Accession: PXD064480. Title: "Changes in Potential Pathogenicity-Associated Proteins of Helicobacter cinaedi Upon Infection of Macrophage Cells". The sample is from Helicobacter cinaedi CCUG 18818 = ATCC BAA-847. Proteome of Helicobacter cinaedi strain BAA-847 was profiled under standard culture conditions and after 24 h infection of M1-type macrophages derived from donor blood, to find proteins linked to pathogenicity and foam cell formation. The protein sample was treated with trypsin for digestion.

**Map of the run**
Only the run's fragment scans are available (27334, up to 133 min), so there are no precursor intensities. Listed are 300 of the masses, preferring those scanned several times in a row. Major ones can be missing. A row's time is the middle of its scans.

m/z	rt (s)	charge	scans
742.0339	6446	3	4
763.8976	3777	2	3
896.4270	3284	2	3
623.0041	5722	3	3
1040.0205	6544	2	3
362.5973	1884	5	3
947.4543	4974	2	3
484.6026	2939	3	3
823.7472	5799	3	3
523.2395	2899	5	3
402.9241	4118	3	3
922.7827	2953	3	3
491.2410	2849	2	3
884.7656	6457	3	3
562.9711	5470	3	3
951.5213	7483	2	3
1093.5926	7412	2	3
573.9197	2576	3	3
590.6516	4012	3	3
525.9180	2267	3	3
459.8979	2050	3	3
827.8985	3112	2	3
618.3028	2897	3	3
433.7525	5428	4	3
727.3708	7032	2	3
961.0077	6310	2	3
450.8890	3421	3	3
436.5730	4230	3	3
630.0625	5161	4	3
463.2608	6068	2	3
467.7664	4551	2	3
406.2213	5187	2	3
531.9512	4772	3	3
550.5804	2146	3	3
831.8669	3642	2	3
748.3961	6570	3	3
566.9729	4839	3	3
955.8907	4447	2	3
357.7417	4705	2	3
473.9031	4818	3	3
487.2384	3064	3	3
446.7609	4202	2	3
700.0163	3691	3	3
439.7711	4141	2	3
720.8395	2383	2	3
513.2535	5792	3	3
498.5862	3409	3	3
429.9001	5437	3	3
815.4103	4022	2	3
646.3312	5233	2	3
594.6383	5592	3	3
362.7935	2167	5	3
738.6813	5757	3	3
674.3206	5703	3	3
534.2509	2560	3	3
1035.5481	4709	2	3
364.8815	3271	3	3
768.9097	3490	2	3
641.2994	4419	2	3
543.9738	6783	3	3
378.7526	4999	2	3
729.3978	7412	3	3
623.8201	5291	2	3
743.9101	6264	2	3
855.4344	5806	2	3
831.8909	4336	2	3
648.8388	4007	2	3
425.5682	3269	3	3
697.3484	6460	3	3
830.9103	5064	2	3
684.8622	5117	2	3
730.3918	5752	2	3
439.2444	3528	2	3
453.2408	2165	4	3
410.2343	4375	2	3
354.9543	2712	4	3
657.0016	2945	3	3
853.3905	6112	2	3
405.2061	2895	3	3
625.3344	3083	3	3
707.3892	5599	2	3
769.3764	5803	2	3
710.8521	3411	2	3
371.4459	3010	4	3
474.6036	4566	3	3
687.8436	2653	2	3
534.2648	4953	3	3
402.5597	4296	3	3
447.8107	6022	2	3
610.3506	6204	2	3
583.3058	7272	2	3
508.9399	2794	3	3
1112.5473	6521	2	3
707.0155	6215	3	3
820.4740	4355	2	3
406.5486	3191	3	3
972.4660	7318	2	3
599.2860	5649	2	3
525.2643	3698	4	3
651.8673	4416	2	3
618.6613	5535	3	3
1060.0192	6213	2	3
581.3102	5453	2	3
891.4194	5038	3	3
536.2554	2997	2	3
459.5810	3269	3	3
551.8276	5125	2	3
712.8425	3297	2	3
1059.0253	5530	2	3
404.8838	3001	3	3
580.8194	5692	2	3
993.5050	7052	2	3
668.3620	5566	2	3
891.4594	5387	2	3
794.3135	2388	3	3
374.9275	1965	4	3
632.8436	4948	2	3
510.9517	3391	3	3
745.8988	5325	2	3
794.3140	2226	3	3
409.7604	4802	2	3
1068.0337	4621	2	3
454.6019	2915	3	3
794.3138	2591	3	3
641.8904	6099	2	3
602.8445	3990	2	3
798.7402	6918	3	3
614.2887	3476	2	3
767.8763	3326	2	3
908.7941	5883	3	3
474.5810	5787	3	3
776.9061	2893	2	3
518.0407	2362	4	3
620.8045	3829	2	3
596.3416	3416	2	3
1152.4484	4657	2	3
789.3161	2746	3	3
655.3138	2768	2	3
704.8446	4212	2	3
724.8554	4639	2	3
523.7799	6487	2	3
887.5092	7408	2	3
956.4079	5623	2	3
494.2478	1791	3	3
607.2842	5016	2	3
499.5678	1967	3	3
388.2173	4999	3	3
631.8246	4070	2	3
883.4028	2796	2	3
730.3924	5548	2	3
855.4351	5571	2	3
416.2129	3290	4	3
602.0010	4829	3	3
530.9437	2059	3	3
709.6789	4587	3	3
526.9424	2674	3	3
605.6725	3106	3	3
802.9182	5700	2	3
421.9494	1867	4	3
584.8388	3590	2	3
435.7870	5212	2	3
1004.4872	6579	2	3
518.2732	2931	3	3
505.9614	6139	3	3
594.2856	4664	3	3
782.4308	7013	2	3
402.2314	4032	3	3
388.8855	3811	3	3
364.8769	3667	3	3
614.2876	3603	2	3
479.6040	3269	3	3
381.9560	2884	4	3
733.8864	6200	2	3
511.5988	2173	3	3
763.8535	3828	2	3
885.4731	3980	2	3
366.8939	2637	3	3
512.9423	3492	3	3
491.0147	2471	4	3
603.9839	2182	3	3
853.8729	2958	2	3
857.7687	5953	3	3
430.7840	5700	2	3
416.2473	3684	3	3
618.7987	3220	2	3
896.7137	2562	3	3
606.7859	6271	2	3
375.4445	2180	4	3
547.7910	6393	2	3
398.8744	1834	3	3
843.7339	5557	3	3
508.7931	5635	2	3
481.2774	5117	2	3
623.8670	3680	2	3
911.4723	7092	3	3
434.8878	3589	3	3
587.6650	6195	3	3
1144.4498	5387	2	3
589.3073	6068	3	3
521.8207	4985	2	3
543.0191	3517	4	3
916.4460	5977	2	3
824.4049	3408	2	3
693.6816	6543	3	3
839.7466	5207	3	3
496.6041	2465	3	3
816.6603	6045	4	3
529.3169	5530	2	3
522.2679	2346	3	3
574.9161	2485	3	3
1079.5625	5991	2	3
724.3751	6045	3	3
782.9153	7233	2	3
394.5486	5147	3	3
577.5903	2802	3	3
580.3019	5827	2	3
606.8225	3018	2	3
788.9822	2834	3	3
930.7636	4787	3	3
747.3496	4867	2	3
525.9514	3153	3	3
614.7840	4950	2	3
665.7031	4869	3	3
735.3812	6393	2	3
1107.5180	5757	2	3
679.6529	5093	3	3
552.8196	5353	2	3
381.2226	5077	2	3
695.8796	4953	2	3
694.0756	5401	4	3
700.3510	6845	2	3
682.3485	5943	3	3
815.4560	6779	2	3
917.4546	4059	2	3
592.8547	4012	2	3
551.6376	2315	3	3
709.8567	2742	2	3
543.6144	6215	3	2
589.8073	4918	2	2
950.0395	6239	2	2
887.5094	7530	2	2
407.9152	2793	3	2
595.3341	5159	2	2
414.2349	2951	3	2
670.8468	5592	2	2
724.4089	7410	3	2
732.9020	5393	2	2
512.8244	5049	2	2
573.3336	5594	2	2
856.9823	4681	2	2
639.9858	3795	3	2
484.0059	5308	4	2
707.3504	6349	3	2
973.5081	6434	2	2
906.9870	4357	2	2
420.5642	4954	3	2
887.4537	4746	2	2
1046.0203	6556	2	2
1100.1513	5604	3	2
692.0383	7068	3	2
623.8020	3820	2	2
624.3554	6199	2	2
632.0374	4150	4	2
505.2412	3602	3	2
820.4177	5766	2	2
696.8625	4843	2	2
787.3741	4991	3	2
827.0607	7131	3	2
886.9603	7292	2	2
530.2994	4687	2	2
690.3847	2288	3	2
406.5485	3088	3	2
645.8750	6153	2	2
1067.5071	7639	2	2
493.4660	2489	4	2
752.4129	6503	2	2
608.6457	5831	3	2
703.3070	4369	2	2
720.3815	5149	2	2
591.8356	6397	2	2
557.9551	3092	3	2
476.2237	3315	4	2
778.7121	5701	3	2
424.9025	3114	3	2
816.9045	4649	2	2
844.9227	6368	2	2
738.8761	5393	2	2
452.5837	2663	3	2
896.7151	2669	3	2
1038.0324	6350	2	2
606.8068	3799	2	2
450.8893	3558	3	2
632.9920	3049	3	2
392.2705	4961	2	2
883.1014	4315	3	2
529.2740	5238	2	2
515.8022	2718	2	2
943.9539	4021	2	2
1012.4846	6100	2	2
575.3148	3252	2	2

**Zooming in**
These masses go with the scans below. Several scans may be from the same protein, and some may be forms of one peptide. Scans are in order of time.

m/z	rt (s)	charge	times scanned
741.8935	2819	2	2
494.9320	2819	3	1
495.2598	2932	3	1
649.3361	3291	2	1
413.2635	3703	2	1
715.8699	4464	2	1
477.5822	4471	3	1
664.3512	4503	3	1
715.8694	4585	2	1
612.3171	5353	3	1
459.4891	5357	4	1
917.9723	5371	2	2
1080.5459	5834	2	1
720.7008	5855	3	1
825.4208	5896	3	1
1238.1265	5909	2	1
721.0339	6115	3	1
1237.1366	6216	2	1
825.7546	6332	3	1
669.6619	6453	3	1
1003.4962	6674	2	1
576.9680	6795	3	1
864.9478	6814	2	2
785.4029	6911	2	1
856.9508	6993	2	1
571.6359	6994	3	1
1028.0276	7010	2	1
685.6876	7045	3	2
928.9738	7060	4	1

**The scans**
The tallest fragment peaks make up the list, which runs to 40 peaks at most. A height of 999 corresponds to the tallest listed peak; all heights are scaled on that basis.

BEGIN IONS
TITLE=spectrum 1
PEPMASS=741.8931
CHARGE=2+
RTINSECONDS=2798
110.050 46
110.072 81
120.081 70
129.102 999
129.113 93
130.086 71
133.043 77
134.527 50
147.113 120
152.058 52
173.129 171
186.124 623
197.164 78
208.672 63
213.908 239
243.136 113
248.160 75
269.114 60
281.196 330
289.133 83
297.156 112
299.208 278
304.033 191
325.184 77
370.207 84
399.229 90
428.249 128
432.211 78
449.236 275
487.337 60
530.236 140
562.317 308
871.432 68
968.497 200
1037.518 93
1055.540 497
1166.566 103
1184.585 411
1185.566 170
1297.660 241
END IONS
Peptide call: GKLESGSYVLNSTK [almost certain, 99%]
Fragment assignments: {"147.113": "y1", "248.160": "y2", "449.236": "y4", "562.317": "y5", "968.497": "y9", "1055.540": "y10", "1184.585": "y11", "1297.660": "y12", "186.124": "b2", "299.208": "b3", "428.249": "b4", "129.102": "y1-H2O", "130.086": "y1-NH3", "432.211": "y4-NH3", "1037.518": "y10-H2O", "1166.566": "y11-H2O", "281.196": "b3-H2O", "243.136": "int(LE)"}

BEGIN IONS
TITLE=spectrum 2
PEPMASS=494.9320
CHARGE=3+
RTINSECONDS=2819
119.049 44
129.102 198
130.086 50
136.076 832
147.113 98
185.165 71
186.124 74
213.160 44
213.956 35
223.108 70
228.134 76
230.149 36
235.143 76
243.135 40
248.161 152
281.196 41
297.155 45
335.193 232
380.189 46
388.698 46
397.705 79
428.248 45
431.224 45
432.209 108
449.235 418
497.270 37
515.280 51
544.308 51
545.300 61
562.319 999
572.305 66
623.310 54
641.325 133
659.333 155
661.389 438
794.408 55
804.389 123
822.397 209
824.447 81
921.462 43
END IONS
The same neutral mass as scan 1, at another charge and at about the same time. The peaks in common include that scan's b2, b4, y1, y2, y4 and y5.
Peptide call: GKLESGSYVLNSTK [almost certain, 99%]
Fragment assignments: {"147.113": "y1", "248.161": "y2", "335.193": "y3", "449.235": "y4", "562.319": "y5", "661.389": "y6", "824.447": "y7", "186.124": "b2", "428.248": "b4", "515.280": "b5", "572.305": "b6", "659.333": "b7", "822.397": "b8", "921.462": "b9", "129.102": "y1-H2O", "130.086": "y1-NH3", "230.149": "y2-H2O", "431.224": "y4-H2O", "432.209": "y4-NH3", "544.308": "y5-H2O", "545.300": "y5-NH3", "281.196": "b3-H2O", "497.270": "b5-H2O", "641.325": "b7-H2O", "804.389": "b8-H2O", "794.408": "a8", "185.165": "int(VL-CO)", "213.160": "int(VL)", "228.134": "int(LN)", "243.135": "int(LE)", "136.076": "imm(Y)"}

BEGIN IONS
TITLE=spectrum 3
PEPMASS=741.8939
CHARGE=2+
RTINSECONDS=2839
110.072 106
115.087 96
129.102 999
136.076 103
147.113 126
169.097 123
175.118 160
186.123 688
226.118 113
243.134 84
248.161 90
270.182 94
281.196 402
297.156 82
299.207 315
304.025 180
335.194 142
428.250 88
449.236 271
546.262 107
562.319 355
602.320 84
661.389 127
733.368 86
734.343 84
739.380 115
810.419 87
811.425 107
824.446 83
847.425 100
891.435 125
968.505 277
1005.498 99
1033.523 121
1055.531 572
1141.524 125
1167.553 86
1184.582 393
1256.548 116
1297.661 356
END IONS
Same neutral mass as scan 2, in a different charge state and at about the same time. Recurring here: scan 2's b4, y1, y2, y3, y4, y5, y6 and y7.
Peptide call: GKLESGSYVLNSTK [almost certain, 99%]
Fragment assignments: {"147.113": "y1", "248.161": "y2", "335.194": "y3", "449.236": "y4", "562.319": "y5", "661.389": "y6", "824.446": "y7", "968.505": "y9", "1055.531": "y10", "1184.582": "y11", "1297.661": "y12", "186.123": "b2", "299.207": "b3", "428.250": "b4", "129.102": "y1-H2O", "1167.553": "y11-NH3", "169.097": "b2-NH3", "281.196": "b3-H2O", "243.134": "int(LE)", "136.076": "imm(Y)"}

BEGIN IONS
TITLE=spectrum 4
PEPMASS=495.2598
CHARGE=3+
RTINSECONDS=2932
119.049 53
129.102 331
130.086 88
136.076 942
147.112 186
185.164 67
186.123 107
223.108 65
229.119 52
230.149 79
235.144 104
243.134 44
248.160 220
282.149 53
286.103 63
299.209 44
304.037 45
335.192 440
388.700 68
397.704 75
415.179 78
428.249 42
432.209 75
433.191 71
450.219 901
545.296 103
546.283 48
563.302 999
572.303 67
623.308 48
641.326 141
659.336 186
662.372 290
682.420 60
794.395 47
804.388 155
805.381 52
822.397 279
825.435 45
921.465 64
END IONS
Compared with scan 2, this peptide measures about 0.98 Da heavier. Shared peaks include scan 2's b4, b6, b7, b8, b9, y1, y2 and y3. Shifted by that mass: that scan's y4 to 450.219, y5 to 563.302, y6 to 662.372, y7 to 825.435.
Peptide call: GKLESGSYVLN(+0.98)STK [almost certain, 98%]
Fragment assignments: {"147.112": "y1", "248.160": "y2", "335.192": "y3", "450.219": "y4", "563.302": "y5", "662.372": "y6", "825.435": "y7", "186.123": "b2", "299.209": "b3", "428.249": "b4", "572.303": "b6", "659.336": "b7", "822.397": "b8", "921.465": "b9", "129.102": "y1-H2O", "130.086": "y1-NH3", "230.149": "y2-H2O", "432.209": "y4-H2O", "433.191": "y4-NH3", "545.296": "y5-H2O", "641.326": "b7-H2O", "804.388": "b8-H2O", "229.119": "int(LN(+0.98))", "243.134": "int(LE)", "136.076": "imm(Y)"}

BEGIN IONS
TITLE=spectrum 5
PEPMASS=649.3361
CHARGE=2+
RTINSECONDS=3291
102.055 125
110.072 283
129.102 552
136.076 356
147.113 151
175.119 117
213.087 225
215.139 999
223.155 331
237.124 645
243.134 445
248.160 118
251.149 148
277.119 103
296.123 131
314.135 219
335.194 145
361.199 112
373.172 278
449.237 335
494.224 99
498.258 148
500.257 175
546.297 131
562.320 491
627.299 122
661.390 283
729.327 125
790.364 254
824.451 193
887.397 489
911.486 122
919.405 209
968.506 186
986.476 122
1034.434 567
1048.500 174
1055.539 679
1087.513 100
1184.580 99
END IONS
Against scan 1, the neutral mass is about 185.11 Da lighter. The peaks in common include that scan's y1, y2, y4, y5, y9, y10 and y11. Shifted by that mass: that scan's b4 to 243.134 (b2 here).
Peptide call: LESGSYVLNSTK [almost certain, 99%]
Fragment assignments: {"147.113": "y1", "248.160": "y2", "335.194": "y3", "449.237": "y4", "562.320": "y5", "661.390": "y6", "824.451": "y7", "911.486": "y8", "968.506": "y9", "1055.539": "y10", "1184.580": "y11", "243.134": "b2", "129.102": "y1-H2O", "215.139": "a2", "102.055": "imm(E)", "136.076": "imm(Y)"}

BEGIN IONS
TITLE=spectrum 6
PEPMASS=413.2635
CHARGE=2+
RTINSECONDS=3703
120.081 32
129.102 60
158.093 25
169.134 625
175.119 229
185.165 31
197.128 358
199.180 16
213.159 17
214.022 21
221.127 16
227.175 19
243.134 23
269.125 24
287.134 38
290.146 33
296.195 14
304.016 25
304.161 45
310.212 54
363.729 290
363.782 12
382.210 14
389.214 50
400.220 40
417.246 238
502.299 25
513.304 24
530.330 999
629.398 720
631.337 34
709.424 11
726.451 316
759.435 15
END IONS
Peptide call: VPVILER [almost certain, 99%]
Fragment assignments: {"175.119": "y1", "304.161": "y2", "417.246": "y3", "530.330": "y4", "629.398": "y5", "726.451": "y6", "363.729": "y6^2", "197.128": "b2", "296.195": "b3", "158.093": "y1-NH3", "287.134": "y2-NH3", "400.220": "y3-NH3", "513.304": "y4-NH3", "709.424": "y6-NH3", "169.134": "a2", "185.165": "int(VI-CO)", "199.180": "int(IL-CO)", "213.159": "int(VI)", "227.175": "int(IL)", "243.134": "int(LE)", "310.212": "int(PVI)"}
Probably mixed in: NDTFKELVDR, 3+, precursor 412.88. Ions: y2 290.146, y3 389.214, y4 502.299, y5 631.337, y6 759.435

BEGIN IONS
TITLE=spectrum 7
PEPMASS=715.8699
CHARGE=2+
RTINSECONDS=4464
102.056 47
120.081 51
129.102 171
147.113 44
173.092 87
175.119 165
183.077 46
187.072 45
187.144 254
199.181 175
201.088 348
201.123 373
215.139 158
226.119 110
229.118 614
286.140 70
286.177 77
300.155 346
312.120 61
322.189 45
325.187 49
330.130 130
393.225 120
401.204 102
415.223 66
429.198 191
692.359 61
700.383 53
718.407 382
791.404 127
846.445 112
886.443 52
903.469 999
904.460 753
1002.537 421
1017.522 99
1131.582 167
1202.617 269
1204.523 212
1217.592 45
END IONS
Peptide call: VEAEVGEPQVAFR [almost certain, 99%]
Fragment assignments: {"175.119": "y1", "322.189": "y2", "393.225": "y3", "846.445": "y7", "903.469": "y8", "1002.537": "y9", "1131.582": "y10", "1202.617": "y11", "229.118": "b2", "300.155": "b3", "429.198": "b4", "700.383": "y6-NH3", "886.443": "y8-NH3", "201.123": "a2", "401.204": "a4", "173.092": "int(EA-CO)", "183.077": "int(EA-H2O)", "187.072": "int(GE)", "201.088": "int(EA)", "226.119": "int(PQ)", "286.140": "int(EVG)", "312.120": "int(EAE-H2O)", "325.187": "int(PQV)", "330.130": "int(EAE)", "102.056": "imm(E)", "120.081": "imm(F)"}

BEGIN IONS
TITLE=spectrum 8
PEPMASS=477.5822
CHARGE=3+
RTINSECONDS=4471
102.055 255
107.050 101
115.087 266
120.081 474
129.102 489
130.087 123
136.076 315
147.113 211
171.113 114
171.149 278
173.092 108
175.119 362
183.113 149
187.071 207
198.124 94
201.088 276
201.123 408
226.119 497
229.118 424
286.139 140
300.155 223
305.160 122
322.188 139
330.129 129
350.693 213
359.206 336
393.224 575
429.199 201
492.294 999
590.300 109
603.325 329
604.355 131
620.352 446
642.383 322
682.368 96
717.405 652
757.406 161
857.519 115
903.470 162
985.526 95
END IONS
Same neutral mass as scan 7, in a different charge state and at about the same time. Shared peaks include scan 7's b2, b3, b4, y1, y2, y3 and y8.
Peptide call: VEAEVGEPQVAFR [almost certain, 99%]
Fragment assignments: {"175.119": "y1", "322.188": "y2", "393.224": "y3", "492.294": "y4", "620.352": "y5", "717.405": "y6", "359.206": "y6^2", "903.470": "y8", "229.118": "b2", "300.155": "b3", "429.199": "b4", "305.160": "y2-NH3", "603.325": "y5-NH3", "350.693": "y6-NH3^2", "201.123": "a2", "171.113": "int(VA)", "173.092": "int(EA-CO)", "187.071": "int(GE)", "198.124": "int(PQ-CO)", "201.088": "int(EA)", "226.119": "int(PQ)", "286.139": "int(EVG)", "330.129": "int(EAE)", "102.055": "imm(E)", "120.081": "imm(F)"}

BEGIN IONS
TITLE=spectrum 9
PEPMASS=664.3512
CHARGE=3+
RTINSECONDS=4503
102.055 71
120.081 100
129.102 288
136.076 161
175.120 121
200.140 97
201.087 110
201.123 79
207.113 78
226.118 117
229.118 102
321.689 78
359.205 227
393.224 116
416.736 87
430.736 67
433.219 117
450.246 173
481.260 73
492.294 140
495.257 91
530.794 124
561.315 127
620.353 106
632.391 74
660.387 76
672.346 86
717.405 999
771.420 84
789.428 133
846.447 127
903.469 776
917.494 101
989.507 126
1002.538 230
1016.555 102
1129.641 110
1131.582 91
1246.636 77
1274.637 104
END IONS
Against scan 7, this peptide measures about 560.31 Da heavier. Recurring here: scan 7's y1, y3, y7, y8, y9 and y10. Shifted by that mass: that scan's b2 to 789.428 (b6 here), b4 to 989.507 (b8 here).
Peptide call: REFKVEAEVGEPQVAFR [almost certain, 99%]
Fragment assignments: {"175.120": "y1", "393.224": "y3", "492.294": "y4", "620.353": "y5", "717.405": "y6", "359.205": "y6^2", "846.447": "y7", "903.469": "y8", "1002.538": "y9", "1131.582": "y10", "433.219": "b3", "561.315": "b4", "660.387": "b5", "789.428": "b6", "430.736": "b7^2", "989.507": "b8", "495.257": "b8^2", "1274.637": "b11", "321.689": "b5-H2O^2", "771.420": "b6-H2O", "632.391": "a5", "1246.636": "a11", "201.087": "int(EA)", "201.123": "int(VE-CO)", "226.118": "int(PQ)", "229.118": "int(VE)", "102.055": "imm(E)", "120.081": "imm(F)"}

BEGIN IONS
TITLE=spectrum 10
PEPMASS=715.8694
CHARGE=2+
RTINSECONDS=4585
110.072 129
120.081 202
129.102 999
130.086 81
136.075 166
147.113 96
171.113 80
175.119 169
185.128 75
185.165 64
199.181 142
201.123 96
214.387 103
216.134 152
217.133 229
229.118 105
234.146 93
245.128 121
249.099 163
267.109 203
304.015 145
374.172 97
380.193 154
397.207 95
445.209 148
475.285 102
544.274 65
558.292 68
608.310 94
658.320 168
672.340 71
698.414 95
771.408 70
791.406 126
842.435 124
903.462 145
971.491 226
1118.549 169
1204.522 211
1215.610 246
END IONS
The same neutral mass as scan 8, at another charge, but 2 min later. Shared peaks include that scan's b2, y1 and y8.
Peptide call: VEAEVGEPQVAFR [highly likely, 90%]
Fragment assignments: {"175.119": "y1", "903.462": "y8", "229.118": "b2", "201.123": "a2", "120.081": "imm(F)"}

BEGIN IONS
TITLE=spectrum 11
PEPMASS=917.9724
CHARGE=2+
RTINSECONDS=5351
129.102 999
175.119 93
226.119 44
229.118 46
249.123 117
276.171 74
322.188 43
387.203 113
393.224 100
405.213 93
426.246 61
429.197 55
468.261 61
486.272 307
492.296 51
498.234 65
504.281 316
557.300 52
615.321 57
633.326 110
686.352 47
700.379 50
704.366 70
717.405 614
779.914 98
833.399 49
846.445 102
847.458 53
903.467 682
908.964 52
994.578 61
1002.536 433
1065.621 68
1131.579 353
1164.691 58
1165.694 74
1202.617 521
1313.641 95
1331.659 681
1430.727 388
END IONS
Relative to scan 9, the neutral mass is about 156.10 Da lighter. Recurring here: that scan's y1, y3, y4, y6, y7, y8, y9 and y10. Shifted by that mass: that scan's b4 to 405.213 (b3 here), b5 to 504.281 (b4 here), b6 to 633.326 (b5 here), b8 to 833.399 (b7 here).
Peptide call: EFKVEAEVGEPQVAFR [almost certain, 99%]
Fragment assignments: {"175.119": "y1", "322.188": "y2", "393.224": "y3", "492.296": "y4", "717.405": "y6", "846.445": "y7", "903.467": "y8", "1002.536": "y9", "1131.579": "y10", "1202.617": "y11", "1331.659": "y12", "1430.727": "y13", "779.914": "y14^2", "405.213": "b3", "504.281": "b4", "633.326": "b5", "704.366": "b6", "833.399": "b7", "700.379": "y6-NH3", "1313.641": "y12-H2O", "387.203": "b3-H2O", "486.272": "b4-H2O", "686.352": "b6-H2O", "249.123": "a2", "908.964": "precursor-H2O^2", "226.119": "int(PQ)", "229.118": "int(VE)", "276.171": "int(FK)", "429.197": "int(VEAE)"}

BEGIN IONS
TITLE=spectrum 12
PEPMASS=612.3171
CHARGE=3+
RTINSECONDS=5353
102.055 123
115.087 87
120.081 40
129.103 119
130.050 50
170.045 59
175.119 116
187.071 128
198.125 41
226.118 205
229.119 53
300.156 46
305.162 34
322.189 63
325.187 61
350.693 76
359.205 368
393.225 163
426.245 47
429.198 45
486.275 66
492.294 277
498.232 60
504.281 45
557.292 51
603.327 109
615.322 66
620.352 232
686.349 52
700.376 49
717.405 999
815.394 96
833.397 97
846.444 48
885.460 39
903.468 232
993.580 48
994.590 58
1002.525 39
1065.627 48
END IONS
Same neutral mass as scan 11, at another charge and at about the same time. Shared peaks include that scan's b7, y1, y2, y3, y4, y6, y7 and y8.
Peptide call: EFKVEAEVGEPQVAFR [almost certain, 99%]
Fragment assignments: {"175.119": "y1", "322.189": "y2", "393.225": "y3", "492.294": "y4", "620.352": "y5", "717.405": "y6", "359.205": "y6^2", "846.444": "y7", "903.468": "y8", "504.281": "b4", "833.397": "b7", "305.162": "y2-NH3", "603.327": "y5-NH3", "700.376": "y6-NH3", "350.693": "y6-NH3^2", "885.460": "y8-H2O", "557.292": "y10-H2O^2", "486.275": "b4-H2O", "686.349": "b6-H2O", "815.394": "b7-H2O", "102.055": "a1", "187.071": "int(GE)", "198.125": "int(PQ-CO)", "226.118": "int(PQ)", "229.119": "int(VE)", "300.156": "int(VEA)", "325.187": "int(PQV)", "429.198": "int(VEAE)", "120.081": "imm(F)"}

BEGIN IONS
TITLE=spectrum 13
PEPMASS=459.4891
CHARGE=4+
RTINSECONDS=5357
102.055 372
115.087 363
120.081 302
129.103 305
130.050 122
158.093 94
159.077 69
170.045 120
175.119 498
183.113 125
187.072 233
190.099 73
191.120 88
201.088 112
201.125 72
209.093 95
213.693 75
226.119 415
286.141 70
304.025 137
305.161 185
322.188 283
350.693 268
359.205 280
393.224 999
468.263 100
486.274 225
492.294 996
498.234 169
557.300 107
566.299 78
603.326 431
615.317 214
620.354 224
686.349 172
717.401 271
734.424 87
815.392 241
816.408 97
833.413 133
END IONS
The same neutral mass as scan 12, in a different charge state and at about the same time. Shared peaks include that scan's b7, y1, y2, y3, y4, y5, y6 and y6^2.
Peptide call: EFKVEAEVGEPQVAFR [almost certain, 99%]
Fragment assignments: {"175.119": "y1", "322.188": "y2", "393.224": "y3", "492.294": "y4", "620.354": "y5", "717.401": "y6", "359.205": "y6^2", "566.299": "y10^2", "833.413": "b7", "158.093": "y1-NH3", "305.161": "y2-NH3", "603.326": "y5-NH3", "350.693": "y6-NH3^2", "486.274": "b4-H2O", "615.317": "b5-H2O", "686.349": "b6-H2O", "815.392": "b7-H2O", "102.055": "a1", "159.077": "int(GE-CO)", "187.072": "int(GE)", "201.088": "int(EA)", "226.119": "int(PQ)", "286.141": "int(EVG)", "120.081": "imm(F)"}

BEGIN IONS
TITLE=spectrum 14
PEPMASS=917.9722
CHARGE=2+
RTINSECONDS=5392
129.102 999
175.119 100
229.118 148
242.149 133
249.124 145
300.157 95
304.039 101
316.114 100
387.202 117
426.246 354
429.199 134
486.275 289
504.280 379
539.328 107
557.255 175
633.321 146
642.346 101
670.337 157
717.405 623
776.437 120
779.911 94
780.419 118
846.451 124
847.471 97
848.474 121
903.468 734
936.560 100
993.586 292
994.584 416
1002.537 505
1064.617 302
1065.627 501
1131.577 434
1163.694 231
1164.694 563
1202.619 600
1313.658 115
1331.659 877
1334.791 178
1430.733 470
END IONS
The same neutral mass as scan 12, in a different charge state. Shared peaks include scan 12's b4, y1, y6, y7 and y8.
Peptide call: EFKVEAEVGEPQVAFR [almost certain, 99%]
Fragment assignments: {"175.119": "y1", "717.405": "y6", "846.451": "y7", "903.468": "y8", "1002.537": "y9", "1131.577": "y10", "1202.619": "y11", "1331.659": "y12", "1430.733": "y13", "779.911": "y14^2", "504.280": "b4", "633.321": "b5", "1313.658": "y12-H2O", "387.202": "b3-H2O", "486.275": "b4-H2O", "249.124": "a2", "229.118": "int(VE)", "300.157": "int(VEA)", "429.199": "int(VEAE)", "780.419": "y14^2 isotope"}

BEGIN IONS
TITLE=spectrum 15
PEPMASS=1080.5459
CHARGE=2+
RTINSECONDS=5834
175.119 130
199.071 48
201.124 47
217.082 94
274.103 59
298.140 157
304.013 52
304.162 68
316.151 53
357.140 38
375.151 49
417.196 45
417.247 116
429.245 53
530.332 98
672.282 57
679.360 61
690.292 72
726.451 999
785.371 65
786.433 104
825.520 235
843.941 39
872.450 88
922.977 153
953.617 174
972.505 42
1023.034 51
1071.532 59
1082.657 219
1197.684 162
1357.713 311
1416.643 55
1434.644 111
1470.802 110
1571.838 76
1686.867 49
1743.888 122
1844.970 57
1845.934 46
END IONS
Against scan 6, the neutral mass is about 1334.56 Da heavier. Recurring here: scan 6's y1, y2, y3, y4 and y6.
Peptide call: DTVTGDTLC(+57.02)DEKVPVILER [almost certain, 99%]
Fragment assignments: {"175.119": "y1", "304.162": "y2", "417.247": "y3", "530.332": "y4", "726.451": "y6", "825.520": "y7", "953.617": "y8", "1082.657": "y9", "1197.684": "y10", "1357.713": "y11", "679.360": "y11^2", "1470.802": "y12", "1571.838": "y13", "786.433": "y13^2", "1686.867": "y14", "843.941": "y14^2", "1743.888": "y15", "872.450": "y15^2", "922.977": "y16^2", "972.505": "y17^2", "1023.034": "y18^2", "217.082": "b2", "316.151": "b3", "417.196": "b4", "690.292": "b7", "1434.644": "b13", "199.071": "b2-H2O", "298.140": "b3-H2O", "672.282": "b7-H2O", "785.371": "b8-H2O", "1416.643": "b13-H2O", "1071.532": "precursor-H2O^2", "201.124": "int(TV)", "274.103": "int(TGD)", "375.151": "int(TGDT)"}

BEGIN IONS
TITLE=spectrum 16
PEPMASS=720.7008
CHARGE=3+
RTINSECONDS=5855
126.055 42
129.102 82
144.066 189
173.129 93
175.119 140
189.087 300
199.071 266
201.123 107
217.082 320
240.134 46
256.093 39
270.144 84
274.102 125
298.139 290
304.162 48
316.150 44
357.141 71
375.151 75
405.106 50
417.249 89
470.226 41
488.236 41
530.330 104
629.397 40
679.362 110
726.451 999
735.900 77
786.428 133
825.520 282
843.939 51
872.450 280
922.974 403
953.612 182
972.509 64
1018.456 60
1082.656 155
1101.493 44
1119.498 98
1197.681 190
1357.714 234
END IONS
The same neutral mass as scan 15, at another charge and at about the same time. Shared peaks include that scan's y10, y11, y11^2, y13^2, y14^2, y15^2, y16^2 and y17^2.
Peptide call: DTVTGDTLC(+57.02)DEKVPVILER [almost certain, 99%]
Fragment assignments: {"175.119": "y1", "304.162": "y2", "417.249": "y3", "530.330": "y4", "629.397": "y5", "726.451": "y6", "825.520": "y7", "953.612": "y8", "1082.656": "y9", "1197.681": "y10", "1357.714": "y11", "679.362": "y11^2", "735.900": "y12^2", "786.428": "y13^2", "843.939": "y14^2", "872.450": "y15^2", "922.974": "y16^2", "972.509": "y17^2", "217.082": "b2", "316.150": "b3", "199.071": "b2-H2O", "298.139": "b3-H2O", "189.087": "a2", "173.129": "int(TV-CO)", "201.123": "int(TV)", "256.093": "int(TGD-H2O)", "274.102": "int(TGD)", "375.151": "int(TGDT)", "405.106": "int(C(+57.02)DE)"}

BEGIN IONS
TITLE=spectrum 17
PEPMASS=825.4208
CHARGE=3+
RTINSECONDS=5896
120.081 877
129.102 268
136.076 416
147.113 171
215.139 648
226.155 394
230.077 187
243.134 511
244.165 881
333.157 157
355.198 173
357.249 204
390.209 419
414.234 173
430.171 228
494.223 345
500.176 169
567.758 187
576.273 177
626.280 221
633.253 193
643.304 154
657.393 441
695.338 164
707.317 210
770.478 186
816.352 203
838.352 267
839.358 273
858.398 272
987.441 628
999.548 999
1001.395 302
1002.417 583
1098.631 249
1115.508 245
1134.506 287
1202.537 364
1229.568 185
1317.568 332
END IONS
Peptide call: LEPKEPGEGYEFVNN(+0.98)ISGGVIPK [about even, 45%]; else LEPKEPGEGYEFVN(+0.98)NISGGVIPK [about even, 40%]
Fragment assignments, assuming the first: {"147.113": "y1", "244.165": "y2", "357.249": "y3", "657.393": "y7", "770.478": "y8", "999.548": "y10", "243.134": "b2", "1229.568": "b11", "129.102": "y1-H2O", "226.155": "y2-H2O", "215.139": "a2", "230.077": "int(NN(+0.98))", "355.198": "int(EPK)", "633.253": "int(PGEGYE)", "120.081": "imm(F)", "136.076": "imm(Y)"}

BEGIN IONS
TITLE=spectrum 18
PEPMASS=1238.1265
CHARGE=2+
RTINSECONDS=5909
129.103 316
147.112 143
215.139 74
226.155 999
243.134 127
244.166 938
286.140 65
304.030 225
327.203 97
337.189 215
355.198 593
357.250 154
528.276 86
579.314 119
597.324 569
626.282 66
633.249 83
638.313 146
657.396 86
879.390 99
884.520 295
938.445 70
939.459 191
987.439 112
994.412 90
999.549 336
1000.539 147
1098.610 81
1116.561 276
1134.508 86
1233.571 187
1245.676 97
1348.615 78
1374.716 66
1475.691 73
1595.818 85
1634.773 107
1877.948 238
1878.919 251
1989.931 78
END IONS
Peptide call: LEPKEPGEGYEFVN(+0.98)NISGGVIPK isolated at M+1 [highly likely, 90%]
Fragment assignments: {"147.112": "y1", "244.166": "y2", "357.250": "y3", "657.396": "y7", "884.520": "y9", "999.549": "y10", "1098.610": "y11", "1245.676": "y12", "1374.716": "y13", "1877.948": "y18", "939.459": "y18^2", "1116.561": "y21^2", "243.134": "b2", "597.324": "b5", "1475.691": "b13", "129.103": "y1-H2O", "226.155": "y2-H2O", "1989.931": "y19-NH3", "579.314": "b5-H2O", "215.139": "a2", "327.203": "int(GGVI)", "337.189": "int(EPK-H2O)", "355.198": "int(EPK)", "633.249": "int(PGEGYE)", "638.313": "int(PKEPGE)"}

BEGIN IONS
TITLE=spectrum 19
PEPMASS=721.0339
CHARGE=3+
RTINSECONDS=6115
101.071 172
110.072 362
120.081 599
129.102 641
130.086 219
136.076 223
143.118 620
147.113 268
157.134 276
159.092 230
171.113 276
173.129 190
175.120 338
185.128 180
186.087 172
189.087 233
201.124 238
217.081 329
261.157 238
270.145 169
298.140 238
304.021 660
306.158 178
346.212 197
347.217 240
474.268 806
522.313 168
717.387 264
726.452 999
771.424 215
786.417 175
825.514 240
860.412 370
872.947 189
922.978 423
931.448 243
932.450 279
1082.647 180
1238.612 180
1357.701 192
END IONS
Peptide call: DTVTGDTLC(+57.02)DEKVPVILER isolated at M+1 [highly likely, 90%]
Fragment assignments: {"175.120": "y1", "726.452": "y6", "825.514": "y7", "1082.647": "y9", "1357.701": "y11", "786.417": "y13^2", "922.978": "y16^2", "217.081": "b2", "298.140": "b3-H2O", "189.087": "a2"}

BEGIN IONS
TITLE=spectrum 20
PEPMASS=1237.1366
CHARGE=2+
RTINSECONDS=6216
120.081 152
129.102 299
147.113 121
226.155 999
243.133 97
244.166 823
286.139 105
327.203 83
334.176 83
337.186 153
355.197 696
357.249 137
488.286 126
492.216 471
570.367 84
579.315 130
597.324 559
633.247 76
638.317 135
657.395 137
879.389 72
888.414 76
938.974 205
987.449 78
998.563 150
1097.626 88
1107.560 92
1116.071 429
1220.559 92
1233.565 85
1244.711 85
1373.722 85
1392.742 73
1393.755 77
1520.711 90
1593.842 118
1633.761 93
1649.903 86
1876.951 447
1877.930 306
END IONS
Peptide call: LEPKEPGEGYEFVNNISGGVIPK [almost certain, 99%]
Fragment assignments: {"147.113": "y1", "244.166": "y2", "357.249": "y3", "570.367": "y6", "657.395": "y7", "998.563": "y10", "1097.626": "y11", "1244.711": "y12", "1373.722": "y13", "1593.842": "y15", "1876.951": "y18", "938.974": "y18^2", "1116.071": "y21^2", "243.133": "b2", "597.324": "b5", "129.102": "y1-H2O", "226.155": "y2-H2O", "1107.560": "y21-NH3^2", "579.315": "b5-H2O", "327.203": "int(GGVI)", "337.186": "int(EPK-H2O)", "355.197": "int(EPK)", "633.247": "int(PGEGYE)", "638.317": "int(PKEPGE)", "120.081": "imm(F)"}

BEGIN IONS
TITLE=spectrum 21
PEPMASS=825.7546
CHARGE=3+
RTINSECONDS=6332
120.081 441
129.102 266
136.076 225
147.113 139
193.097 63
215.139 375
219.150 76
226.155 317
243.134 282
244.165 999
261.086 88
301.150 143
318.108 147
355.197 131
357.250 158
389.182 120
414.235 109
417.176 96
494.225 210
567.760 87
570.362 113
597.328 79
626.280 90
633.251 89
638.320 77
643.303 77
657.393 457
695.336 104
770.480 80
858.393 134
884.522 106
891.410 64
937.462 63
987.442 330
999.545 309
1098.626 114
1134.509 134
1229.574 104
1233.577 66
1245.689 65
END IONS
Peptide call: LEPKEPGEGYEFVN(+0.98)NISGGVIPK isolated at M+1 [highly likely, 85%]
Fragment assignments: {"147.113": "y1", "244.165": "y2", "357.250": "y3", "570.362": "y6", "657.393": "y7", "770.480": "y8", "884.522": "y9", "999.545": "y10", "1098.626": "y11", "1245.689": "y12", "243.134": "b2", "597.328": "b5", "937.462": "b9", "1229.574": "b11", "129.102": "y1-H2O", "226.155": "y2-H2O", "215.139": "a2", "301.150": "int(SGGV)", "355.197": "int(EPK)", "633.251": "int(PGEGYE)", "120.081": "imm(F)", "136.076": "imm(Y)"}

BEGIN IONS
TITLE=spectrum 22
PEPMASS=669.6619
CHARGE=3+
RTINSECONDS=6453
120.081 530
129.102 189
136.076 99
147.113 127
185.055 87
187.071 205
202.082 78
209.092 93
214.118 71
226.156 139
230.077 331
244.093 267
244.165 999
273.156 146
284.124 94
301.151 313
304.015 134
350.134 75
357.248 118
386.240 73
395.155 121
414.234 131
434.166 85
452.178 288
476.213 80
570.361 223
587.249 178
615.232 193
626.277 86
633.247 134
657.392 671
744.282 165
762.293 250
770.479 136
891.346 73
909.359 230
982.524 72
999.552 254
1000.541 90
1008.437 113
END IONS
Peptide call: EPGEGYEFVNN(+0.98)ISGGVIPK [about even, 50%]; else EPGEGYEFVN(+0.98)NISGGVIPK [about even, 40%]
Fragment assignments, assuming the first: {"147.113": "y1", "244.165": "y2", "357.248": "y3", "570.361": "y6", "657.392": "y7", "770.479": "y8", "999.552": "y10", "284.124": "b3", "633.247": "b6", "762.293": "b7", "909.359": "b8", "1008.437": "b9", "129.102": "y1-H2O", "226.156": "y2-H2O", "982.524": "y10-NH3", "209.092": "b2-H2O", "395.155": "b4-H2O", "452.178": "b5-H2O", "744.282": "b7-H2O", "891.346": "b8-H2O", "187.071": "int(GE)", "202.082": "int(SGG)", "214.118": "int(VN)", "230.077": "int(NN(+0.98))", "244.093": "int(GEG)", "301.151": "int(SGGV)", "350.134": "int(EGY)", "476.213": "int(FVNN(+0.98))", "120.081": "imm(F)", "136.076": "imm(Y)"}

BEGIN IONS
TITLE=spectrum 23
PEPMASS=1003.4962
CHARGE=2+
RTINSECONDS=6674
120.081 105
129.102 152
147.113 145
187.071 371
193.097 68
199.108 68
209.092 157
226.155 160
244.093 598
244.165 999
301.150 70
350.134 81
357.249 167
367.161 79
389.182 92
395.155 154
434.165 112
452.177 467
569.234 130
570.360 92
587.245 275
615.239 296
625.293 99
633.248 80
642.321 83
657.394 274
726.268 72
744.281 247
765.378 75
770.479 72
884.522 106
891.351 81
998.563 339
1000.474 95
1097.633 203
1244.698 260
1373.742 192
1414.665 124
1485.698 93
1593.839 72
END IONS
Relative to scan 20, this peptide measures about 467.28 Da lighter. Recurring here: scan 20's y3, y6, y7, y10, y11, y12, y13 and y15.
Peptide call: EPGEGYEFVNNISGGVIPK [almost certain, 99%]
Fragment assignments: {"147.113": "y1", "244.165": "y2", "357.249": "y3", "570.360": "y6", "657.394": "y7", "770.479": "y8", "884.522": "y9", "998.563": "y10", "1097.633": "y11", "1244.698": "y12", "1373.742": "y13", "1593.839": "y15", "633.248": "b6", "129.102": "y1-H2O", "226.155": "y2-H2O", "209.092": "b2-H2O", "395.155": "b4-H2O", "452.177": "b5-H2O", "615.239": "b6-H2O", "744.281": "b7-H2O", "891.351": "b8-H2O", "199.108": "a2", "187.071": "int(GE)", "244.093": "int(GEG)", "301.150": "int(SGGV)", "350.134": "int(EGY)", "120.081": "imm(F)"}

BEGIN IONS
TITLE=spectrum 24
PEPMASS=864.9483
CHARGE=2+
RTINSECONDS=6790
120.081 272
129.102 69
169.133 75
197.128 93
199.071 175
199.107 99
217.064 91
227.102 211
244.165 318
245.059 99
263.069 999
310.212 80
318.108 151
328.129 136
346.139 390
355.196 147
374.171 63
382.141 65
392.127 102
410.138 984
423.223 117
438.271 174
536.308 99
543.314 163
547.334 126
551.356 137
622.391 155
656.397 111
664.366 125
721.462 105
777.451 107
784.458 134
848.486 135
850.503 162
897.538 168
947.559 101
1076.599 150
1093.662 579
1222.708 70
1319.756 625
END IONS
Peptide call: M(+15.99)DFPEPVIQIAVEPK [almost certain, 99%]
Fragment assignments: {"244.165": "y2", "543.314": "y5", "656.397": "y6", "784.458": "y7", "897.538": "y8", "1093.662": "y10", "547.334": "y10^2", "1222.708": "y11", "1319.756": "y12", "263.069": "b2", "410.138": "b3", "129.102": "y1-H2O", "355.196": "y3-H2O", "199.071": "b2-CH4SO", "245.059": "b2-H2O", "346.139": "b3-CH4SO", "392.127": "b3-H2O", "382.141": "a3", "169.133": "int(PV-CO)", "197.128": "int(PV)", "199.107": "int(PE-CO)", "227.102": "int(PE)", "310.212": "int(PVI)", "374.171": "int(FPE)", "423.223": "int(PEPV)", "438.271": "int(PVIQ)", "536.308": "int(PEPVI)", "551.356": "int(PVIQI)", "622.391": "int(PVIQIA)", "664.366": "int(PEPVIQ)", "120.081": "imm(F)"}

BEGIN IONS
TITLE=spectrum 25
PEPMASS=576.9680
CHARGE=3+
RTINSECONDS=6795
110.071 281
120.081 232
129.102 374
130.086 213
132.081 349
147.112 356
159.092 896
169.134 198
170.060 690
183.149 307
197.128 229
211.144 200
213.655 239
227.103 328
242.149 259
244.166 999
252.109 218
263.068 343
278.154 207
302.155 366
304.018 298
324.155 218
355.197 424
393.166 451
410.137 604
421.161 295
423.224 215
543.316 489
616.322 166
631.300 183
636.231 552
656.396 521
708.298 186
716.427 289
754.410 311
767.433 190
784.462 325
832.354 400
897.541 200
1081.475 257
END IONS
Same neutral mass as scan 24, in a different charge state and at about the same time. Recurring here: that scan's b2, b3, y2, y5, y6, y7 and y8.
Peptide call: M(+15.99)DFPEPVIQIAVEPK [almost certain, 99%]
Fragment assignments: {"147.112": "y1", "244.166": "y2", "543.316": "y5", "656.396": "y6", "784.462": "y7", "897.541": "y8", "263.068": "b2", "410.137": "b3", "636.231": "b5", "832.354": "b7", "129.102": "y1-H2O", "130.086": "y1-NH3", "355.197": "y3-H2O", "767.433": "y7-NH3", "169.134": "int(PV-CO)", "197.128": "int(PV)", "227.103": "int(PE)", "242.149": "int(IQ)", "324.155": "int(PEP)", "423.224": "int(PEPV)", "120.081": "imm(F)"}

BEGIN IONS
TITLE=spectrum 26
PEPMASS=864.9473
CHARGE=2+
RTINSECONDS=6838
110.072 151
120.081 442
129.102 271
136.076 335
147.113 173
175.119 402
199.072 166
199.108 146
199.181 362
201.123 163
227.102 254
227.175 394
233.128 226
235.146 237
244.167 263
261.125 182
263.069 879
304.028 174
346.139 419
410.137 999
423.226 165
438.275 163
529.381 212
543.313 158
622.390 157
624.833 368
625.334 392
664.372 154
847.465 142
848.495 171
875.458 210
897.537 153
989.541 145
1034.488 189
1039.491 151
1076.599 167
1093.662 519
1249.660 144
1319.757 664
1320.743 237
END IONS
The same precursor as scan 24. Recurring here: scan 24's b2, b3, y2, y5, y8, y10 and y12.
Peptide call: M(+15.99)DFPEPVIQIAVEPK [almost certain, 99%]
Fragment assignments: {"147.113": "y1", "244.167": "y2", "543.313": "y5", "897.537": "y8", "1093.662": "y10", "1319.757": "y12", "263.069": "b2", "410.137": "b3", "129.102": "y1-H2O", "199.072": "b2-CH4SO", "346.139": "b3-CH4SO", "423.226": "int(PEPV)", "622.390": "int(PVIQIA)", "120.081": "imm(F)"}

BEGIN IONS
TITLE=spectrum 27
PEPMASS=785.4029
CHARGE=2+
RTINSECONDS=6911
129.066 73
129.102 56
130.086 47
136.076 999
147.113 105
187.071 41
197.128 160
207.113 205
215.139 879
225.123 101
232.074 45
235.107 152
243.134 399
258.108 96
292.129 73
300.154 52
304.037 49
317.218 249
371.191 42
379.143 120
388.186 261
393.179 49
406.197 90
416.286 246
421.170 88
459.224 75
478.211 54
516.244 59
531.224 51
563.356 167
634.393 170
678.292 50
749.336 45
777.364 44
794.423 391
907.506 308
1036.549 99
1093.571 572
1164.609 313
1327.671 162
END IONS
Peptide call: EIYAGEIC(+57.02)AFVGLK [almost certain, 99%]
Fragment assignments: {"147.113": "y1", "317.218": "y3", "416.286": "y4", "563.356": "y5", "634.393": "y6", "794.423": "y7", "907.506": "y8", "1036.549": "y9", "1093.571": "y10", "1164.609": "y11", "1327.671": "y12", "243.134": "b2", "406.197": "b3", "129.102": "y1-H2O", "130.086": "y1-NH3", "225.123": "b2-H2O", "388.186": "b3-H2O", "459.224": "b4-H2O", "516.244": "b5-H2O", "215.139": "a2", "129.066": "int(AG)", "187.071": "int(GE)", "207.113": "int(YA-CO)", "232.074": "int(C(+57.02)A)", "235.107": "int(YA)", "258.108": "int(AGE)", "292.129": "int(YAG)", "300.154": "int(GEI)", "371.191": "int(AGEI)", "379.143": "int(C(+57.02)AF)", "421.170": "int(YAGE)", "478.211": "int(C(+57.02)AFV)", "136.076": "imm(Y)"}

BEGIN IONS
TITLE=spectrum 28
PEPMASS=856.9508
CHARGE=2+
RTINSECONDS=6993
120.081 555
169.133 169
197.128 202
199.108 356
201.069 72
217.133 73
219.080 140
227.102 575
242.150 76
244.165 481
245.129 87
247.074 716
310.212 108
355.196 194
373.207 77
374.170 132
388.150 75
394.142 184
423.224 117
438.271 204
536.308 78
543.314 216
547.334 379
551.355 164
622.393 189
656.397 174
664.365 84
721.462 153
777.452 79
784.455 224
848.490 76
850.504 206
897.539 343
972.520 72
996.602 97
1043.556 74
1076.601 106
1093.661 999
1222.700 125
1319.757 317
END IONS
Compared with scan 26, the neutral mass is about 15.99 Da lighter. The peaks in common include that scan's y2, y5, y8, y10 and y12. Shifted by that mass: scan 26's b2 to 247.074, b3 to 394.142.
Peptide call: MDFPEPVIQIAVEPK [almost certain, 99%]
Fragment assignments: {"244.165": "y2", "373.207": "y3", "543.314": "y5", "656.397": "y6", "784.455": "y7", "897.539": "y8", "996.602": "y9", "1093.661": "y10", "547.334": "y10^2", "1222.700": "y11", "1319.757": "y12", "247.074": "b2", "394.142": "b3", "355.196": "y3-H2O", "219.080": "a2", "169.133": "int(PV-CO)", "197.128": "int(PV)", "199.108": "int(PE-CO)", "217.133": "int(FP-CO)", "227.102": "int(PE)", "242.150": "int(IQ)", "245.129": "int(FP)", "310.212": "int(PVI)", "374.170": "int(FPE)", "423.224": "int(PEPV)", "438.271": "int(PVIQ)", "536.308": "int(PEPVI)", "551.355": "int(PVIQI)", "622.393": "int(PVIQIA)", "664.365": "int(PEPVIQ)", "120.081": "imm(F)"}

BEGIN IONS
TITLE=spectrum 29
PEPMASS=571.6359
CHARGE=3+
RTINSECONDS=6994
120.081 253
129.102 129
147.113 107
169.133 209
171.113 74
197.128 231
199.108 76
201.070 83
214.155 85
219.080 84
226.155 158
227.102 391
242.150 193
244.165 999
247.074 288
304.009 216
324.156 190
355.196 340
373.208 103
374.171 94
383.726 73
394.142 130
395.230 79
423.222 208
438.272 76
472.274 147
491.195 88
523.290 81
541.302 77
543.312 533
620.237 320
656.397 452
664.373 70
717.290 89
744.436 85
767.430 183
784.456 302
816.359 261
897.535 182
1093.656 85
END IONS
The same neutral mass as scan 28, at another charge and at about the same time. The peaks in common include that scan's b3, y2, y3, y5, y6, y7, y8 and y10.
Peptide call: MDFPEPVIQIAVEPK [almost certain, 99%]
Fragment assignments: {"147.113": "y1", "244.165": "y2", "373.208": "y3", "472.274": "y4", "543.312": "y5", "656.397": "y6", "784.456": "y7", "897.535": "y8", "1093.656": "y10", "247.074": "b2", "394.142": "b3", "491.195": "b4", "620.237": "b5", "717.290": "b6", "816.359": "b7", "129.102": "y1-H2O", "226.155": "y2-H2O", "355.196": "y3-H2O", "767.430": "y7-NH3", "383.726": "y7-H2O^2", "219.080": "a2", "169.133": "int(PV-CO)", "171.113": "int(AV)", "197.128": "int(PV)", "199.108": "int(PE-CO)", "214.155": "int(IQ-CO)", "227.102": "int(PE)", "242.150": "int(IQ)", "324.156": "int(PEP)", "374.171": "int(FPE)", "423.222": "int(PEPV)", "438.272": "int(PVIQ)", "120.081": "imm(F)"}

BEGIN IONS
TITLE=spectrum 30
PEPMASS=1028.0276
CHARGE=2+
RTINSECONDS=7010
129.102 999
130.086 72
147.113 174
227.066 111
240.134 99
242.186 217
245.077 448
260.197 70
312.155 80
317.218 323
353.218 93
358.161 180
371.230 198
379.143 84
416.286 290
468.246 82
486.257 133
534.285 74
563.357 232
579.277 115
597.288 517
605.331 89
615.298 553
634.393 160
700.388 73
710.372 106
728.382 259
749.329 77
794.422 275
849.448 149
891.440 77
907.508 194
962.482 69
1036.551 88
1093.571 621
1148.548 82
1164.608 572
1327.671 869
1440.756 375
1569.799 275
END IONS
Against scan 27, the neutral mass is about 485.25 Da heavier. Recurring here: scan 27's y5, y6, y7, y8, y9, y10, y11 and y12. Shifted by that mass: that scan's b2 to 728.382 (b6 here), b3 to 891.440 (b7 here).
Peptide call: EDIKEIYAGEIC(+57.02)AFVGLK [almost certain, 99%]
Fragment assignments: {"147.113": "y1", "260.197": "y2", "317.218": "y3", "416.286": "y4", "563.357": "y5", "634.393": "y6", "794.422": "y7", "907.508": "y8", "1036.551": "y9", "1093.571": "y10", "1164.608": "y11", "1327.671": "y12", "1440.756": "y13", "1569.799": "y14", "849.448": "y15^2", "245.077": "b2", "358.161": "b3", "486.257": "b4", "615.298": "b5", "728.382": "b6", "891.440": "b7", "962.482": "b8", "1148.548": "b10", "129.102": "y1-H2O", "130.086": "y1-NH3", "242.186": "y2-H2O", "227.066": "b2-H2O", "468.246": "b4-H2O", "597.288": "b5-H2O", "710.372": "b6-H2O", "700.388": "a6", "353.218": "int(IKE-H2O)", "371.230": "int(IKE)", "379.143": "int(C(+57.02)AF)"}

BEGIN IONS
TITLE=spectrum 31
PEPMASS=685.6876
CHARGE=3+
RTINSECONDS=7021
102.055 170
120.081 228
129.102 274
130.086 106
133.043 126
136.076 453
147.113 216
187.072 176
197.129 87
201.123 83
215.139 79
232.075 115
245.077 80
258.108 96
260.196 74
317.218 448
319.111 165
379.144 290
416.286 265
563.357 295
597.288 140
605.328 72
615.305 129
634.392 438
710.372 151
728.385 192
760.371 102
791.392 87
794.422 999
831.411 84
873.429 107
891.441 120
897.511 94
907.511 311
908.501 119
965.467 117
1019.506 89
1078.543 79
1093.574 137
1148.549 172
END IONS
The same neutral mass as scan 30, in a different charge state and at about the same time. The peaks in common include that scan's y2, y3, y4, y5, y6, y7, y8 and y10.
Peptide call: EDIKEIYAGEIC(+57.02)AFVGLK [almost certain, 99%]
Fragment assignments: {"147.113": "y1", "260.196": "y2", "317.218": "y3", "416.286": "y4", "563.357": "y5", "634.392": "y6", "794.422": "y7", "907.511": "y8", "1093.574": "y10", "245.077": "b2", "615.305": "b5", "728.385": "b6", "891.441": "b7", "1019.506": "b9", "1148.549": "b10", "129.102": "y1-H2O", "130.086": "y1-NH3", "597.288": "b5-H2O", "710.372": "b6-H2O", "873.429": "b7-H2O", "102.055": "a1", "187.072": "int(GE)", "232.075": "int(C(+57.02)A)", "258.108": "int(AGE)", "379.144": "int(C(+57.02)AF)", "120.081": "imm(F)", "133.043": "imm(C(cam))", "136.076": "imm(Y)"}

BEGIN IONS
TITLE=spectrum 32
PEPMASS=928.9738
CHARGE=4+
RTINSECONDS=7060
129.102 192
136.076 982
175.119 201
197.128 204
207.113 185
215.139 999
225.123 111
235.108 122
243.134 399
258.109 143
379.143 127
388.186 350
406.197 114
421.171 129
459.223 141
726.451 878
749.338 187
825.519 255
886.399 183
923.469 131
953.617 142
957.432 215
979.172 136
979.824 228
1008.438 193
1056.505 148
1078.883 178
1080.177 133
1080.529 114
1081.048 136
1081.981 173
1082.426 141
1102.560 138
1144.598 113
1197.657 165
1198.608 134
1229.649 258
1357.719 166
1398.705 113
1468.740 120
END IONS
Peptide call: EIYAGEIC(+57.02)AFVGLKDTVTGDTLC(+57.02)DEKVPVILER isolated at M+2 [highly likely, 90%]
Fragment assignments: {"175.119": "y1", "726.451": "y6", "825.519": "y7", "953.617": "y8", "1357.719": "y11", "1144.598": "y20^2", "1229.649": "y22^2", "979.172": "y26^3", "1078.883": "y29^3", "1102.560": "y30^3", "243.134": "b2", "406.197": "b3", "225.123": "b2-H2O", "388.186": "b3-H2O", "459.223": "b4-H2O", "215.139": "a2", "197.128": "int(VP)", "207.113": "int(YA-CO)", "235.108": "int(YA)", "258.109": "int(AGE)", "379.143": "int(C(+57.02)AF)", "421.171": "int(YAGE)", "136.076": "imm(Y)"}

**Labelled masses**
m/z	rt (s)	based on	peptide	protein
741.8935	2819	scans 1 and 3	GKLESGSYVLNSTK	fusA
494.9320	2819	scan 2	GKLESGSYVLNSTK	fusA
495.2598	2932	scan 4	GKLESGSYVLN(+0.98)STK	fusA
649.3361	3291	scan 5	LESGSYVLNSTK	fusA
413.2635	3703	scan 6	VPVILER	fusA
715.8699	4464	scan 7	VEAEVGEPQVAFR	fusA
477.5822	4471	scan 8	VEAEVGEPQVAFR	fusA
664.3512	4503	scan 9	REFKVEAEVGEPQVAFR	fusA
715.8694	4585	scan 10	VEAEVGEPQVAFR	fusA
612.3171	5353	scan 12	EFKVEAEVGEPQVAFR	fusA
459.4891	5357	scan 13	EFKVEAEVGEPQVAFR	fusA
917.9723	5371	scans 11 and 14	EFKVEAEVGEPQVAFR	fusA
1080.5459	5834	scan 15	DTVTGDTLC(+57.02)DEKVPVILER	fusA
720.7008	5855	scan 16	DTVTGDTLC(+57.02)DEKVPVILER	fusA
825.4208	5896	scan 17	LEPKEPGEGYEFVNN(+0.98)ISGGVIPK (site uncertain)	fusA
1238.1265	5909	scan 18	LEPKEPGEGYEFVN(+0.98)NISGGVIPK isolated at M+1	fusA
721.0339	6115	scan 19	DTVTGDTLC(+57.02)DEKVPVILER isolated at M+1	fusA
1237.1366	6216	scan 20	LEPKEPGEGYEFVNNISGGVIPK	fusA
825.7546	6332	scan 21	LEPKEPGEGYEFVN(+0.98)NISGGVIPK isolated at M+1	fusA
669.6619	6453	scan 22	EPGEGYEFVNN(+0.98)ISGGVIPK (uncertain)	fusA
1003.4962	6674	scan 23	EPGEGYEFVNNISGGVIPK	fusA
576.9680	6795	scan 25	M(+15.99)DFPEPVIQIAVEPK	fusA
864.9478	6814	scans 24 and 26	M(+15.99)DFPEPVIQIAVEPK	fusA
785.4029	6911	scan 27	EIYAGEIC(+57.02)AFVGLK	fusA
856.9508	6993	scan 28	MDFPEPVIQIAVEPK	fusA
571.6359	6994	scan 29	MDFPEPVIQIAVEPK	fusA
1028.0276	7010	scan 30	EDIKEIYAGEIC(+57.02)AFVGLK	fusA
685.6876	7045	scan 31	EDIKEIYAGEIC(+57.02)AFVGLK	fusA
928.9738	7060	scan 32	EIYAGEIC(+57.02)AFVGLKDTVTGDTLC(+57.02)DEKVPVILER isolated at M+2	fusA

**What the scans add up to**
- Scans 1, 2, 3, 4, 5, 6, 7, 8, 9, 10, 11, 12, 13, 14, 15, 16, 17, 18, 19, 20, 21, 22, 23, 24, 25, 26, 27, 28, 29, 30, 31 and 32: 13 peptides of Elongation factor G (fusA, A0AAI8MNR2). These scans cover residues 333-346, 364-415, 467-483 and 513-535 of its 692 residues.